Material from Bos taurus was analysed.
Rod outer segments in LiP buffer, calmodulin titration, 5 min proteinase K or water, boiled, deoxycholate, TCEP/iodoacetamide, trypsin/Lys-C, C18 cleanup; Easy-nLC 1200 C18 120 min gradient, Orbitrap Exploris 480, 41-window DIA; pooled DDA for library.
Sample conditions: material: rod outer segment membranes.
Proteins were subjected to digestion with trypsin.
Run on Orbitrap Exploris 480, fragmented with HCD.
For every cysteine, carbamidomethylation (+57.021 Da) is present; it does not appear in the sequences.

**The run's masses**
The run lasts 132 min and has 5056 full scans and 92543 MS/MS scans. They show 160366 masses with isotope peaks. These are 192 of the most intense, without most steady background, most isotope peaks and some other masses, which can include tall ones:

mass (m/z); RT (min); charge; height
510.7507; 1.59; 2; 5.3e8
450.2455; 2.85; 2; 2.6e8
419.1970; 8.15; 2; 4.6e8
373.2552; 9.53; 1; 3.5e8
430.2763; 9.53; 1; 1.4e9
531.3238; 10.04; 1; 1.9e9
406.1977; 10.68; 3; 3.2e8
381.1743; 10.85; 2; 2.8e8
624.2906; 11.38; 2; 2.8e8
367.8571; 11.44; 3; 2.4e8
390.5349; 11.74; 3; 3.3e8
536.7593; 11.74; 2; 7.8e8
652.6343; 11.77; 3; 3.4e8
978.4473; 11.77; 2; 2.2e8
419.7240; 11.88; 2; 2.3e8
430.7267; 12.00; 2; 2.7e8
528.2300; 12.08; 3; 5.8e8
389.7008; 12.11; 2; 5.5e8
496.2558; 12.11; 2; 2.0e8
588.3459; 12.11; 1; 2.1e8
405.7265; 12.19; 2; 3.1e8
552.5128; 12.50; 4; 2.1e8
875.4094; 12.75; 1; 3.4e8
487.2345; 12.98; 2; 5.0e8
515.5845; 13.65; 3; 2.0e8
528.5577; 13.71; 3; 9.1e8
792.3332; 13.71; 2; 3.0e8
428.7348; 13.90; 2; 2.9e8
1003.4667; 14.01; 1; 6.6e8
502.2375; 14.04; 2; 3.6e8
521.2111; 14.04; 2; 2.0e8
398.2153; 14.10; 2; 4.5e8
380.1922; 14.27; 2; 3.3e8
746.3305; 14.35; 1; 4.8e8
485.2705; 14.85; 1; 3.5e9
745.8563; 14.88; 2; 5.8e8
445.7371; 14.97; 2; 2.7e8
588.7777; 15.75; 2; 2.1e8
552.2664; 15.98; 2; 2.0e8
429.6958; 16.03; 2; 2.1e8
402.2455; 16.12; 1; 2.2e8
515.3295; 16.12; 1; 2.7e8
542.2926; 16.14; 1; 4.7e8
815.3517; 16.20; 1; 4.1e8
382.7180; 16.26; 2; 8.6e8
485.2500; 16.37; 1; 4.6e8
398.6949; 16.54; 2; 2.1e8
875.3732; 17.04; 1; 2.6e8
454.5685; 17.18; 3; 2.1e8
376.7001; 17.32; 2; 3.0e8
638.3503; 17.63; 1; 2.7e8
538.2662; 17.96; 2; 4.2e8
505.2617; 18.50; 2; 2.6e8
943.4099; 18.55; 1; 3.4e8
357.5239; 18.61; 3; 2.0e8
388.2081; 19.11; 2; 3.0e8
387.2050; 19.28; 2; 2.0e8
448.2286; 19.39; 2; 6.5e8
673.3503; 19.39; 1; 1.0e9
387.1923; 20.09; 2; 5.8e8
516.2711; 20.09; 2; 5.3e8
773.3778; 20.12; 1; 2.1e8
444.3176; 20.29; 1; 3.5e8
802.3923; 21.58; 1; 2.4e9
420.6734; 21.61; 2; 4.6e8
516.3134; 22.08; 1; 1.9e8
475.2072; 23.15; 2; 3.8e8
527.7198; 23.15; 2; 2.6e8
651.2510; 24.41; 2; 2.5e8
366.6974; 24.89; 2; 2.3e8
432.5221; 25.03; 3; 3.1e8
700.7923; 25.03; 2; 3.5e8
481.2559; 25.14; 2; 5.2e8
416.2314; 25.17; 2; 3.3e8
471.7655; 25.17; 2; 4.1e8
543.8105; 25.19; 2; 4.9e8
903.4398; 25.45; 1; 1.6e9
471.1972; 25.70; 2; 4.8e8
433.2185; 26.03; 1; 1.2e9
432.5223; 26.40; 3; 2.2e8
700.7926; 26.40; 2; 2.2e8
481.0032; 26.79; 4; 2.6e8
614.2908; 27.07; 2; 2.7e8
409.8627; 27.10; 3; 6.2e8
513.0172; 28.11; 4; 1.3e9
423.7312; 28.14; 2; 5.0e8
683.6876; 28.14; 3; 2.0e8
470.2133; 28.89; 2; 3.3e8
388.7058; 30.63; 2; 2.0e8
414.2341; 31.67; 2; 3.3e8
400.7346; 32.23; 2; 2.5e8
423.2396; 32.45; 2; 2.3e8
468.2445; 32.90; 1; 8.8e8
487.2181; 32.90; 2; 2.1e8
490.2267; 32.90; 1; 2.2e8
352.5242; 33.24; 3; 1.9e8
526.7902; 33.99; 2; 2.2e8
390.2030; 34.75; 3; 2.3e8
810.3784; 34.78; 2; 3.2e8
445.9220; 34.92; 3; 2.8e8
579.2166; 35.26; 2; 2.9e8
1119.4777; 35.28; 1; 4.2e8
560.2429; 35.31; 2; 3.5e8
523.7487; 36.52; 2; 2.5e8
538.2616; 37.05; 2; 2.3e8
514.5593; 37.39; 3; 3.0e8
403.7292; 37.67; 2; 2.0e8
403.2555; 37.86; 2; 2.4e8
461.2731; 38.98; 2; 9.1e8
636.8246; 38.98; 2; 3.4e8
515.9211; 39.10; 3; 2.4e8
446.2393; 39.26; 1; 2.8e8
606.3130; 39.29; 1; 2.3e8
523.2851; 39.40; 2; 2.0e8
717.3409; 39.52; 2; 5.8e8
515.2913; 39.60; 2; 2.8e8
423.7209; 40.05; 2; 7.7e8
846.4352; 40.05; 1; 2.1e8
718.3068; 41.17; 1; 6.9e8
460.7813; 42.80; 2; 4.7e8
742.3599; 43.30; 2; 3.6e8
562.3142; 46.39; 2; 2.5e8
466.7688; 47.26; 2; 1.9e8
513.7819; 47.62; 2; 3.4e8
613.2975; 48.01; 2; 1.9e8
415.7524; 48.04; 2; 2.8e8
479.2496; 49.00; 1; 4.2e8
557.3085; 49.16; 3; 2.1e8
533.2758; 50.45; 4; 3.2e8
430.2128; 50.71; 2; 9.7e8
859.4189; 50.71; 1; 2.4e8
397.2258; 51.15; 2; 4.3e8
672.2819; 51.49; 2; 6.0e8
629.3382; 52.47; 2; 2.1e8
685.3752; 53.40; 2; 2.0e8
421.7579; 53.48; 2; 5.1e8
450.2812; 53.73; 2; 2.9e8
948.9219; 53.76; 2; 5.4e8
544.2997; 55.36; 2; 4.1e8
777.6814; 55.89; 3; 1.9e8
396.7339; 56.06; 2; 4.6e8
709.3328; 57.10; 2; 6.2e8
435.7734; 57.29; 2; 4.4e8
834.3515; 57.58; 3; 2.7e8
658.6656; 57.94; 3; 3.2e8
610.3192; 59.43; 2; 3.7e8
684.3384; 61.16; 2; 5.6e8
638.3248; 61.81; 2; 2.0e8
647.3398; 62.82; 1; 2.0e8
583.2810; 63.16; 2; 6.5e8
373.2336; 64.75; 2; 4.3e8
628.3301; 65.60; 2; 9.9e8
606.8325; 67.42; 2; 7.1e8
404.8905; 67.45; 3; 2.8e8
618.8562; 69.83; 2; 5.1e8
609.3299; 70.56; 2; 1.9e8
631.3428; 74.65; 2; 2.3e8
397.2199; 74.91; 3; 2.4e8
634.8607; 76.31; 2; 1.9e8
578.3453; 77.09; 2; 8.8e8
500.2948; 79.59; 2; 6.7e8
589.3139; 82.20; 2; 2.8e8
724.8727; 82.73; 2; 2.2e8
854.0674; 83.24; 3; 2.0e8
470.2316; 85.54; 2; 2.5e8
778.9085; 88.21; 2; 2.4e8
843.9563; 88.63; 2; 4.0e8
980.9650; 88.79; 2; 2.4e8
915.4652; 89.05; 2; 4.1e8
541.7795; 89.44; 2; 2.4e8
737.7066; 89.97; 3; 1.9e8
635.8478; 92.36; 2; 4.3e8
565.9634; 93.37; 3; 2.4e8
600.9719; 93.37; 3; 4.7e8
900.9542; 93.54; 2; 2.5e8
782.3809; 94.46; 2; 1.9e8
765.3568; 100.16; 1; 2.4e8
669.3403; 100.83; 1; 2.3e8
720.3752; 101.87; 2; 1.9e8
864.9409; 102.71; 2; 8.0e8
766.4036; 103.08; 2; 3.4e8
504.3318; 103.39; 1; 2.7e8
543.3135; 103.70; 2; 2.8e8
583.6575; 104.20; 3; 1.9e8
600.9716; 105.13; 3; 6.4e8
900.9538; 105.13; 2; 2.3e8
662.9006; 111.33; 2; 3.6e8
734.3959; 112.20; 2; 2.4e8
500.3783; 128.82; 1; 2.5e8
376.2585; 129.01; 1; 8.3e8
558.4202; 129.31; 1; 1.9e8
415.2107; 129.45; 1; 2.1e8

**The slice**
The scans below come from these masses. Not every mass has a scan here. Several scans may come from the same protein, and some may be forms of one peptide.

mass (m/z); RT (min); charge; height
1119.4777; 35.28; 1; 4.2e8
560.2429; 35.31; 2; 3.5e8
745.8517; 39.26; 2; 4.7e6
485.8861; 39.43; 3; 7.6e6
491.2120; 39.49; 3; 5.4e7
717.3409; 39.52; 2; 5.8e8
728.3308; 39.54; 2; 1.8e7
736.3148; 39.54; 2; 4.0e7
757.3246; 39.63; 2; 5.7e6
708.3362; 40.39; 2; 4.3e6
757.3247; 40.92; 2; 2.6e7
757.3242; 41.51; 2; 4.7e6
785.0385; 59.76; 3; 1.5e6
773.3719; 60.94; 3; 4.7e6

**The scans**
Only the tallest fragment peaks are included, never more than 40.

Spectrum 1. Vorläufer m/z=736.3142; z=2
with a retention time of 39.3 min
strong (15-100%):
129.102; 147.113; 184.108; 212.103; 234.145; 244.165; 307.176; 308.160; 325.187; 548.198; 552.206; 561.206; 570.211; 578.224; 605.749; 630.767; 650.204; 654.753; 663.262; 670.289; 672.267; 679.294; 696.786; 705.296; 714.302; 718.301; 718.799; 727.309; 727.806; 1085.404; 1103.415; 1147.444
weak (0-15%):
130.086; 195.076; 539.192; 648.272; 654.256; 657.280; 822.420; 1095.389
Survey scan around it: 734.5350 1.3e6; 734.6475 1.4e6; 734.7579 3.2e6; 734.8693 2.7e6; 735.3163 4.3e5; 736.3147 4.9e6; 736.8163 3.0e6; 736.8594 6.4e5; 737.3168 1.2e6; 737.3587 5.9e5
Fragment annotation: [(147.113, "y1"), (234.145, "y2"), (822.420, "y8"), (1147.444, "y11"), (630.767, "y12^2"), (679.294, "y13^2"), (212.103, "b2"), (325.187, "b3"), (650.204, "b6"), (129.102, "y1-H2O"), (130.086, "y1-NH3"), (670.289, "y13-H2O^2"), (195.076, "b2-NH3"), (307.176, "b3-H2O"), (308.160, "b3-NH3"), (184.108, "a2"), (727.309, "parent-H2O^2"), (727.806, "parent-NH3^2")]
Candidate sequences:
1. NPLGDDEASTTVSK with a calcium ion in place of two protons (+37.947 Da); the site is not settled, 0.40
Protein: Rhodopsin (RHO, P02699), if the peptide is right

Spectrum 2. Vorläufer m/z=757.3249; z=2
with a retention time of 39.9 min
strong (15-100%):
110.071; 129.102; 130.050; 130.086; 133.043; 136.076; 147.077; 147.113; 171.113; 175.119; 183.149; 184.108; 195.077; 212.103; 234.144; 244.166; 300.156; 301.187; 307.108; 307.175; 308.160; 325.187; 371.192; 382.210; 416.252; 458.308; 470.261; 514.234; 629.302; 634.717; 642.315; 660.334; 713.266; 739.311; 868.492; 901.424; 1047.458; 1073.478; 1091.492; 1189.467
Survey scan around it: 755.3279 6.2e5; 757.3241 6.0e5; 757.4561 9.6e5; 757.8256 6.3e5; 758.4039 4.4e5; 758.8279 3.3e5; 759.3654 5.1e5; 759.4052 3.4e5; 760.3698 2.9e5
Fragment annotation: [(147.113, "y1"), (234.144, "y2"), (1189.467, "y11"), (212.103, "b2"), (325.187, "b3"), (382.210, "b4"), (129.102, "y1-H2O"), (130.086, "y1-NH3"), (416.252, "y4-H2O"), (1091.492, "y11-H3PO4"), (195.077, "b2-NH3"), (307.175, "b3-H2O"), (308.160, "b3-NH3"), (184.108, "a2")]
Candidate sequences:
1. NPLGDDEAS[+79.9663]TTVSK, 0.45
2. NPLGDDEASTT[+79.9663]VSK, 0.35
3. NPLGDDEAST[+79.9663]TVSK, 0.05
Protein: Rhodopsin (RHO, P02699)

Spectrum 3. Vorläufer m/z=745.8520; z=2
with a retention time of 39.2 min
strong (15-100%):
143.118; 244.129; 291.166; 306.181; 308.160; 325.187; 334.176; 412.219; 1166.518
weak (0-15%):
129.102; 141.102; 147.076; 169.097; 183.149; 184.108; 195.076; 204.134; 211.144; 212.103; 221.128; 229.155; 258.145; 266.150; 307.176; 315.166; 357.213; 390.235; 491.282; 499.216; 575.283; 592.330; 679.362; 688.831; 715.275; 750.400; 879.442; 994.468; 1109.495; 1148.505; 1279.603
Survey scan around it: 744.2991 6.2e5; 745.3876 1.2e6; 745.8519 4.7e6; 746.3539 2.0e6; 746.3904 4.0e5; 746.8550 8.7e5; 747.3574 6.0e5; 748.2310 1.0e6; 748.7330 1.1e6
Fragment annotation: -
Candidate sequences: none found

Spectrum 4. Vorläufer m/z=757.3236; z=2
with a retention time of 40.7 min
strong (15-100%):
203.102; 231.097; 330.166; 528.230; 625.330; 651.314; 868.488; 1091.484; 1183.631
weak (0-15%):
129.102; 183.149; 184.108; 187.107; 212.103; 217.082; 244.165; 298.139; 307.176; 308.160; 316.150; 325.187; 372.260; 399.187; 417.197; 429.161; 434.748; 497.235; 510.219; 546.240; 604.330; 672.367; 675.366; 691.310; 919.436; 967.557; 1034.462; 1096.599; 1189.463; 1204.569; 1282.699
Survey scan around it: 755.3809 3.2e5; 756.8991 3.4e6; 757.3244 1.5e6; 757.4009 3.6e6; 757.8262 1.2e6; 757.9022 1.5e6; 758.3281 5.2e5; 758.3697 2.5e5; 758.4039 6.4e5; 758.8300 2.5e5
Fragment annotation: [(1189.463, "y11"), (212.103, "b2"), (325.187, "b3"), (497.235, "b5"), (129.102, "y1-H2O"), (604.330, "y6-H3PO4"), (675.366, "y7-H3PO4"), (919.436, "y9-H3PO4"), (1034.462, "y10-H3PO4"), (1091.484, "y11-H3PO4"), (546.240, "y11-H3PO4^2"), (1204.569, "y12-H3PO4"), (651.314, "y13-H3PO4^2"), (691.310, "y13-H2O^2"), (307.176, "b3-H2O"), (308.160, "b3-NH3"), (184.108, "a2")]
Candidate sequences:
1. NPLGDDEASTTVS[+79.9663]K, 0.70
2. NPLGDDEAS[+79.9663]TTVSK, 0.20
Protein: Rhodopsin (RHO, P02699)

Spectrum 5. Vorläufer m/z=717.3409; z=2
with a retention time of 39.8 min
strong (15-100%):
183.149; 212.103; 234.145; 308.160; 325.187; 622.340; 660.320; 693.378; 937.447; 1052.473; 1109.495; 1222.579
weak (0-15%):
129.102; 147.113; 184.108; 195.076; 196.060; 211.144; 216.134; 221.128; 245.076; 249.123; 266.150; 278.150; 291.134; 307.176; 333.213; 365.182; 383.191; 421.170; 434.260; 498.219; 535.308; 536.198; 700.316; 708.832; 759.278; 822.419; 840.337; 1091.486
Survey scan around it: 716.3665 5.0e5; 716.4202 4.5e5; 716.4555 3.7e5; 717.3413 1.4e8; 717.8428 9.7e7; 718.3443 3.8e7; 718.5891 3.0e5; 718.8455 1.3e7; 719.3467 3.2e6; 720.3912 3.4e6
Fragment annotation: [(147.113, "y1"), (234.145, "y2"), (333.213, "y3"), (434.260, "y4"), (535.308, "y5"), (622.340, "y6"), (693.378, "y7"), (822.419, "y8"), (937.447, "y9"), (1052.473, "y10"), (1109.495, "y11"), (1222.579, "y12"), (660.320, "y13^2"), (212.103, "b2"), (325.187, "b3"), (129.102, "y1-H2O"), (216.134, "y2-H2O"), (1091.486, "y11-H2O"), (195.076, "b2-NH3"), (307.176, "b3-H2O"), (308.160, "b3-NH3"), (365.182, "b4-NH3"), (184.108, "a2"), (708.832, "parent-NH3^2"), (183.149, "internal PL-CO"), (211.144, "internal PL"), (245.076, "internal DE"), (383.191, "internal PLGD"), (498.219, "internal PLGDD")]
Candidate sequences:
1. NPLGDDEASTTVSK, 0.99
Protein: Rhodopsin (RHO, P02699)

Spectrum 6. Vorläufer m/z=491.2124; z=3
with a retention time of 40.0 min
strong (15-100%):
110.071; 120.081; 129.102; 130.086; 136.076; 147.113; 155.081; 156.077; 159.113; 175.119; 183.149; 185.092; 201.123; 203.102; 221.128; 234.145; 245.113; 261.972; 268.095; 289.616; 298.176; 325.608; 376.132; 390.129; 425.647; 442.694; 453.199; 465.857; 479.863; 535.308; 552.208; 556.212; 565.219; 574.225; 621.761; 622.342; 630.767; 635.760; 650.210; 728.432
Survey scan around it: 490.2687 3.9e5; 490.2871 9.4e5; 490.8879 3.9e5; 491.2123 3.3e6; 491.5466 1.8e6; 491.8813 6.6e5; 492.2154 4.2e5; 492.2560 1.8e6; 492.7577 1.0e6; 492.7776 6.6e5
Against scan 5, the neutral mass is about 37.95 Da heavier. Shared peaks include that scan's y1, y2, y5 and y6.
Fragment annotation: [(147.113, "y1"), (234.145, "y2"), (535.308, "y5"), (622.342, "y6"), (574.225, "y11^2"), (630.767, "y12^2"), (453.199, "y13^3"), (650.210, "b6"), (129.102, "y1-H2O"), (130.086, "y1-NH3"), (565.219, "y11-H2O^2"), (621.761, "y12-H2O^2")]
Candidate sequences:
1. NPLGDDEASTTVSK, carrying a calcium ion in place of two protons (+37.947 Da) at an undetermined site, 0.90
Protein: Rhodopsin (RHO, P02699)

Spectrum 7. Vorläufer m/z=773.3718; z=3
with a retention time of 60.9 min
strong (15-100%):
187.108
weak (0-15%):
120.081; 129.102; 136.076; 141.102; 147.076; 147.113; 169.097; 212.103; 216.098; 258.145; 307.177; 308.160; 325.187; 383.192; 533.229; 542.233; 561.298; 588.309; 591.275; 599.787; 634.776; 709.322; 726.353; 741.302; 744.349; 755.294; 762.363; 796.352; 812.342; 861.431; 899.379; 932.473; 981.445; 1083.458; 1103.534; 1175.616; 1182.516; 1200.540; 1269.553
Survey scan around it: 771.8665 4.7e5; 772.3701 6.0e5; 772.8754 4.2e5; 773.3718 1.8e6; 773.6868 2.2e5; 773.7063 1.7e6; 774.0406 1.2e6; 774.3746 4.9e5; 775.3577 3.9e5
Fragment annotation: [(187.108, "y2"), (258.145, "y3"), (212.103, "b2"), (325.187, "b3"), (741.302, "b7"), (812.342, "b8"), (899.379, "b9"), (1200.540, "b12"), (981.445, "b19^2"), (169.097, "y2-H2O"), (307.177, "b3-H2O"), (308.160, "b3-NH3"), (1083.458, "b11-H2O"), (1182.516, "b12-H2O"), (1269.553, "b13-H2O"), (216.098, "internal SQ"), (383.192, "internal PLGD")]
Candidate sequences:
1. NPLGDDEASTTVSKTETSQVAPA, 0.90
Protein: Rhodopsin (RHO, P02699)

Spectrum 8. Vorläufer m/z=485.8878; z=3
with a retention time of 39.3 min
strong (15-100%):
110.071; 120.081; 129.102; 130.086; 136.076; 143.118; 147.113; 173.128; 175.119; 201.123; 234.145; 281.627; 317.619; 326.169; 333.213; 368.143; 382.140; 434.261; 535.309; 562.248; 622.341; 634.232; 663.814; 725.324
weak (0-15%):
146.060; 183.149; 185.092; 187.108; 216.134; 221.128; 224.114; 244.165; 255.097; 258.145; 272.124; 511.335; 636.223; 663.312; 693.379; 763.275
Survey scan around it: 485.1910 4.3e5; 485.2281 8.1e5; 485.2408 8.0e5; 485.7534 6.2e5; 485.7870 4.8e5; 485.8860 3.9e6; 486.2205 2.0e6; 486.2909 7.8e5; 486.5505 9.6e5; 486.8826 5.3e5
Compared with scan 5, the neutral mass is about 21.97 Da heavier. Recurring here: that scan's y1, y2, y3, y4, y5, y6 and y7.
Fragment annotation: [(147.113, "y1"), (234.145, "y2"), (333.213, "y3"), (434.261, "y4"), (535.309, "y5"), (622.341, "y6"), (693.379, "y7"), (129.102, "y1-H2O"), (130.086, "y1-NH3"), (216.134, "y2-H2O")]
Candidate sequences:
1. NPLGDDEASTTVSK, carrying a sodium ion in place of a proton (+21.982 Da) at an undetermined site, 0.90
Protein: Rhodopsin (RHO, P02699)

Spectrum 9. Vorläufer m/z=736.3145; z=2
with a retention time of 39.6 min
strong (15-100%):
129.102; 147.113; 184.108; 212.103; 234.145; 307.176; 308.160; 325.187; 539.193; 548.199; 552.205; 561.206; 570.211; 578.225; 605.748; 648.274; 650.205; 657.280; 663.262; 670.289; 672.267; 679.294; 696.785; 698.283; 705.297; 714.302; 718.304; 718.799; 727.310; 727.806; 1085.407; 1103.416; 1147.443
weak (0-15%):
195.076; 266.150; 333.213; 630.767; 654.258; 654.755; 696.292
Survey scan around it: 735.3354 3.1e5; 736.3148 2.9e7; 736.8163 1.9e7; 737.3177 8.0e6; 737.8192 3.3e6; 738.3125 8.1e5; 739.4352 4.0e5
The same neutral mass as scan 6, in a different charge state and at about the same time. Recurring here: that scan's b6, y1, y2 and y12^2.
Fragment annotation: [(147.113, "y1"), (234.145, "y2"), (333.213, "y3"), (1147.443, "y11"), (630.767, "y12^2"), (679.294, "y13^2"), (212.103, "b2"), (325.187, "b3"), (650.205, "b6"), (129.102, "y1-H2O"), (670.289, "y13-H2O^2"), (195.076, "b2-NH3"), (307.176, "b3-H2O"), (308.160, "b3-NH3"), (184.108, "a2"), (727.310, "parent-H2O^2"), (727.806, "parent-NH3^2")]
Candidate sequences:
1. NPLGDDEASTTVSK with a calcium ion in place of two protons (+37.947 Da) (unlocalised), 0.90
Protein: Rhodopsin (RHO, P02699)

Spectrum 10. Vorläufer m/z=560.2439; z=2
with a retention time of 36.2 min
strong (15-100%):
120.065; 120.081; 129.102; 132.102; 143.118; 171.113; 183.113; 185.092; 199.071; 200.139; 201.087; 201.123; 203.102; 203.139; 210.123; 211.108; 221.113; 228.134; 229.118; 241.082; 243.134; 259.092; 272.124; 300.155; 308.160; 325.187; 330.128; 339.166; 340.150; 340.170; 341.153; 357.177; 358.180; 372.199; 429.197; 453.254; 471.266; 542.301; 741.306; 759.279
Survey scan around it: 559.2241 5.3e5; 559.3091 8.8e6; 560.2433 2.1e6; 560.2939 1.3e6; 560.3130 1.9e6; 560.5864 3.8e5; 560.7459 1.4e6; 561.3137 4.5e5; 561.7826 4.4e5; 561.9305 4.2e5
Compared with scan 5, this peptide measures about 314.19 Da lighter. The peaks in common include scan 5's b3. Moved by the same mass: that scan's y4 to 120.065 (y1 here), y5 to 221.113 (y2 here).
Fragment annotation: [(120.065, "y1"), (221.113, "y2"), (325.187, "b3"), (741.306, "b7"), (203.102, "y2-H2O"), (308.160, "b3-NH3")]
Candidate sequences:
1. NPLGDDEASTT, 0.80
Protein: Rhodopsin (RHO, P02699), if the peptide is right

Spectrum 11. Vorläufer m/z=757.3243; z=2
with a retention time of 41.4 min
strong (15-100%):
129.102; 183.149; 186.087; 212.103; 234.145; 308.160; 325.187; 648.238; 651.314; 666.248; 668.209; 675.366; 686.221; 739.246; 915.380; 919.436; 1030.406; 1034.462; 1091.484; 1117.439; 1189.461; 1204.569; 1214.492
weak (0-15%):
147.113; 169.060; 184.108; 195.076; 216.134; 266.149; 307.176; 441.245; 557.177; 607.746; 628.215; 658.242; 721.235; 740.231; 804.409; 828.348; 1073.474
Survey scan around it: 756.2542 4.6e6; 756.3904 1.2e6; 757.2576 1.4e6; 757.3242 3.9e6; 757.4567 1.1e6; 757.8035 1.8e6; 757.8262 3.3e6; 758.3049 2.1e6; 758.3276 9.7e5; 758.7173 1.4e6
Compared with scan 5, this peptide measures about 79.97 Da heavier. Recurring here: that scan's b2, b3, y1 and y2. Shifted by that mass: scan 5's y11 to 1189.461.
Fragment annotation: [(147.113, "y1"), (234.145, "y2"), (1189.461, "y11"), (212.103, "b2"), (325.187, "b3"), (129.102, "y1-H2O"), (216.134, "y2-H2O"), (675.366, "y7-H3PO4"), (804.409, "y8-H3PO4"), (919.436, "y9-H3PO4"), (1034.462, "y10-H3PO4"), (1091.484, "y11-H3PO4"), (1204.569, "y12-H3PO4"), (651.314, "y13-H3PO4^2"), (195.076, "b2-NH3"), (307.176, "b3-H2O"), (308.160, "b3-NH3"), (184.108, "a2")]
Candidate sequences:
1. NPLGDDEAS[+79.9663]TTVSK, 0.65
2. NPLGDDEAST[+79.9663]TVSK, 0.15
3. NPLGDDEASTT[+79.9663]VSK, 0.10
4. NPLGDDEASTTVS[+79.9663]K, 0.05
Protein: Rhodopsin (RHO, P02699)

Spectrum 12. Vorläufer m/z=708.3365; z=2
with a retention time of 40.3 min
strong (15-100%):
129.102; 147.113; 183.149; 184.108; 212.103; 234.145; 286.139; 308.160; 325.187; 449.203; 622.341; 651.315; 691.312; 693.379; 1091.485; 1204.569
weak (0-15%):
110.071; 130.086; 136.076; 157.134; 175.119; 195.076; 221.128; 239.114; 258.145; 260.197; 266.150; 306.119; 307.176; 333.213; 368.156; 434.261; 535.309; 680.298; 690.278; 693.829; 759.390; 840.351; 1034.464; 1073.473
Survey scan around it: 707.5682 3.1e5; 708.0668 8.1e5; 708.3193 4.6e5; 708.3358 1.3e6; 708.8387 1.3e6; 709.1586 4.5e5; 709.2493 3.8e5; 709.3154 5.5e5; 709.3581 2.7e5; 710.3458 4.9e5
Fragment annotation: [(147.113, "y1"), (234.145, "y2"), (333.213, "y3"), (434.261, "y4"), (535.309, "y5"), (622.341, "y6"), (693.379, "y7"), (1034.464, "y10"), (1091.485, "y11"), (1204.569, "y12"), (651.315, "y13^2"), (212.103, "b2"), (325.187, "b3"), (129.102, "y1-H2O"), (130.086, "y1-NH3"), (1073.473, "y11-H2O"), (195.076, "b2-NH3"), (307.176, "b3-H2O"), (308.160, "b3-NH3"), (184.108, "a2")]
Candidate sequences:
1. NPLGD[-18.0106]DEASTTVSK, 0.30
2. NPLGDD[-18.0106]EASTTVSK, 0.30
3. NPLGDDE[-18.0106]ASTTVSK, 0.25
Protein: Rhodopsin (RHO, P02699)

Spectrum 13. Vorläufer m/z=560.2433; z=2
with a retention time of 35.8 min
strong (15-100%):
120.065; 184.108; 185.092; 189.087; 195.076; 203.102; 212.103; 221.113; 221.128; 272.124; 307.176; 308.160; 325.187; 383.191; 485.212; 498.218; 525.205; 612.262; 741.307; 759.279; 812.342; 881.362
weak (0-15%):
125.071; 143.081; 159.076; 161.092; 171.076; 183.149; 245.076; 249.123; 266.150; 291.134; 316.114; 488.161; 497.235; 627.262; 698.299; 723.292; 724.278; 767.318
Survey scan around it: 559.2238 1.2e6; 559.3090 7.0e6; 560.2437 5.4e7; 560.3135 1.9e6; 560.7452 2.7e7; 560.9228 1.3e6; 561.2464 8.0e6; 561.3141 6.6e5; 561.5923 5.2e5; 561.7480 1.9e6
Against scan 5, this peptide measures about 314.20 Da lighter. Recurring here: that scan's b2 and b3. Moved by the same mass: scan 5's y4 to 120.065 (y1 here), y5 to 221.113 (y2 here).
Fragment annotation: [(120.065, "y1"), (221.113, "y2"), (212.103, "b2"), (325.187, "b3"), (497.235, "b5"), (612.262, "b6"), (741.307, "b7"), (812.342, "b8"), (203.102, "y2-H2O"), (195.076, "b2-NH3"), (307.176, "b3-H2O"), (308.160, "b3-NH3"), (723.292, "b7-H2O"), (724.278, "b7-NH3"), (881.362, "b9-H2O"), (184.108, "a2"), (159.076, "internal AS"), (161.092, "internal ST-CO"), (171.076, "internal ST-H2O"), (189.087, "internal ST"), (245.076, "internal DE"), (316.114, "internal DEA"), (383.191, "internal PLGD"), (498.218, "internal PLGDD"), (627.262, "internal PLGDDE")]
Candidate sequences:
1. NPLGDDEASTT, 0.99
Protein: Rhodopsin (RHO, P02699)

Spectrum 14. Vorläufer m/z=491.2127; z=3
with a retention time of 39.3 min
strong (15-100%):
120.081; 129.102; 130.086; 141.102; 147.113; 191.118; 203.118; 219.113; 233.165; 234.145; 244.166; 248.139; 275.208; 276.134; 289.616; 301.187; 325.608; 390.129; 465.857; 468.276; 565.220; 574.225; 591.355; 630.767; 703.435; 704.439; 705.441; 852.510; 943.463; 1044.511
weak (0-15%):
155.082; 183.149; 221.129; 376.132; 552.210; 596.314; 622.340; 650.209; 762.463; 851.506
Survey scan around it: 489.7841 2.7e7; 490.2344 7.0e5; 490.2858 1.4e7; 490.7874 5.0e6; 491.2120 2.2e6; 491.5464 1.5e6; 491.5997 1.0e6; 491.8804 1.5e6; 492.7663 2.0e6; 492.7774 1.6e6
Fragment annotation: [(147.113, "y1"), (234.145, "y2"), (622.340, "y6"), (574.225, "y11^2"), (630.767, "y12^2"), (650.209, "b6"), (129.102, "y1-H2O"), (130.086, "y1-NH3"), (565.220, "y11-H2O^2")]
Candidate sequences:
1. NPLGDDEASTTVSK + a calcium ion in place of two protons (+37.947 Da) (site open), 0.40
Protein: Rhodopsin (RHO, P02699), if the peptide is right

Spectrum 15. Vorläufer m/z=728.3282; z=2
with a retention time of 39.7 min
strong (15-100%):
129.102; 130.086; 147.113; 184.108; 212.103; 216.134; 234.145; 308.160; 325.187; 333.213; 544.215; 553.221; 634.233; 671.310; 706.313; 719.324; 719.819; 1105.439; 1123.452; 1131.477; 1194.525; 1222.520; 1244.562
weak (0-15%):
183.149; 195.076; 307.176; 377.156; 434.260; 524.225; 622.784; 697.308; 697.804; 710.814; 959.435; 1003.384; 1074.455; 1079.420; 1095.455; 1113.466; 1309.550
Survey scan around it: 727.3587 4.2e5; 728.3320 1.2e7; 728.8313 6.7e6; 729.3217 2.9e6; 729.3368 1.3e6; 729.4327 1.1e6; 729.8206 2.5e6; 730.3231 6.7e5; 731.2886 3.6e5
Same neutral mass as scan 8, in a different charge state and at about the same time. The peaks in common include scan 8's y1, y2, y3 and y4.
Fragment annotation: [(147.113, "y1"), (234.145, "y2"), (333.213, "y3"), (434.260, "y4"), (959.435, "y9"), (1074.455, "y10"), (1131.477, "y11"), (1244.562, "y12"), (622.784, "y12^2"), (671.310, "y13^2"), (212.103, "b2"), (325.187, "b3"), (1123.452, "b11"), (1222.520, "b12"), (1309.550, "b13"), (129.102, "y1-H2O"), (130.086, "y1-NH3"), (216.134, "y2-H2O"), (1113.466, "y11-H2O"), (195.076, "b2-NH3"), (307.176, "b3-H2O"), (308.160, "b3-NH3"), (1105.439, "b11-H2O"), (184.108, "a2"), (1095.455, "a11"), (1194.525, "a12"), (719.324, "parent-H2O^2"), (719.819, "parent-NH3^2")]
Candidate sequences:
1. NPLGDDEASTTVSK + a sodium ion in place of a proton (+21.982 Da) (site open), 0.90
Protein: Rhodopsin (RHO, P02699)

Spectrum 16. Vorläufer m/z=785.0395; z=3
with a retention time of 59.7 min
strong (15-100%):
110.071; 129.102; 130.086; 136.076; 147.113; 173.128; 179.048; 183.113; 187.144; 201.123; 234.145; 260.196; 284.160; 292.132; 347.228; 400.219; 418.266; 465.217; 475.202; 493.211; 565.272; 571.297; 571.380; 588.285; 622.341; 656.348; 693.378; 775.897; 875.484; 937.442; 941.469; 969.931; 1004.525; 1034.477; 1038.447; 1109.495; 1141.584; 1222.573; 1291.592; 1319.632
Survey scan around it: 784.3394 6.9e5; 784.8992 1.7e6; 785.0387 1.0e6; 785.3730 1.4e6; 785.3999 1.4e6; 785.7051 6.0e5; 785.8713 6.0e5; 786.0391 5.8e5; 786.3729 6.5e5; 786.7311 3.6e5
Compared with scan 5, the neutral mass is about 919.43 Da heavier. Shared peaks include scan 5's y1, y2, y6, y7, y9, y11 and y12.
Fragment annotation: [(147.113, "y1"), (234.145, "y2"), (622.341, "y6"), (693.378, "y7"), (937.442, "y9"), (1109.495, "y11"), (1222.573, "y12"), (1319.632, "y13"), (969.931, "y18^2"), (201.123, "b2"), (1034.477, "b9"), (129.102, "y1-H2O"), (130.086, "y1-NH3"), (183.113, "b2-H2O"), (284.160, "b3-H2O"), (173.128, "a2")]
Candidate sequences:
1. VTTLCCGKNPLGDDEASTTVSK, 0.90
Protein: Rhodopsin (RHO, P02699)

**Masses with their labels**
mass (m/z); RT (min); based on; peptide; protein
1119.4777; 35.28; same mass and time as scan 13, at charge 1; NPLGDDEASTT; RHO
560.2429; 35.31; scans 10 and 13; NPLGDDEASTT; RHO
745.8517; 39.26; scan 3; unknown; -
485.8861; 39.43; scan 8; NPLGDDEASTTVSK and a sodium ion in place of a proton (+21.982 Da), position not fixed by the fragments; RHO
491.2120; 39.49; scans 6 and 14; NPLGDDEASTTVSK with a calcium ion in place of two protons (+37.947 Da) (unlocalised); RHO
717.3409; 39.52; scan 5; NPLGDDEASTTVSK; RHO
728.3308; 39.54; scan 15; NPLGDDEASTTVSK, carrying a sodium ion in place of a proton (+21.982 Da) at an undetermined site; RHO
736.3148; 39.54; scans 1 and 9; NPLGDDEASTTVSK and a calcium ion in place of two protons (+37.947 Da), position not fixed by the fragments; RHO
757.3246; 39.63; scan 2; NPLGDDEAS[+79.9663]TTVSK (site uncertain); RHO
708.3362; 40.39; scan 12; NPLGD[-18.0106]DEASTTVSK (site uncertain); RHO
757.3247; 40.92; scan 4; NPLGDDEASTTVS[+79.9663]K (site uncertain); RHO
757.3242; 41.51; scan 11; NPLGDDEAS[+79.9663]TTVSK (site uncertain); RHO
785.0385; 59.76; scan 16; VTTLCCGKNPLGDDEASTTVSK; RHO
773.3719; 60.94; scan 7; NPLGDDEASTTVSKTETSQVAPA; RHO

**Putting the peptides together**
- Scans 2, 4, 5, 6, 7, 8, 9, 11, 12, 13, 15 and 16: 4 peptides of Rhodopsin (RHO, P02699). These scans cover residues 318-348 of its 348 residues. Scans 1, 10 and 14 may belong here too.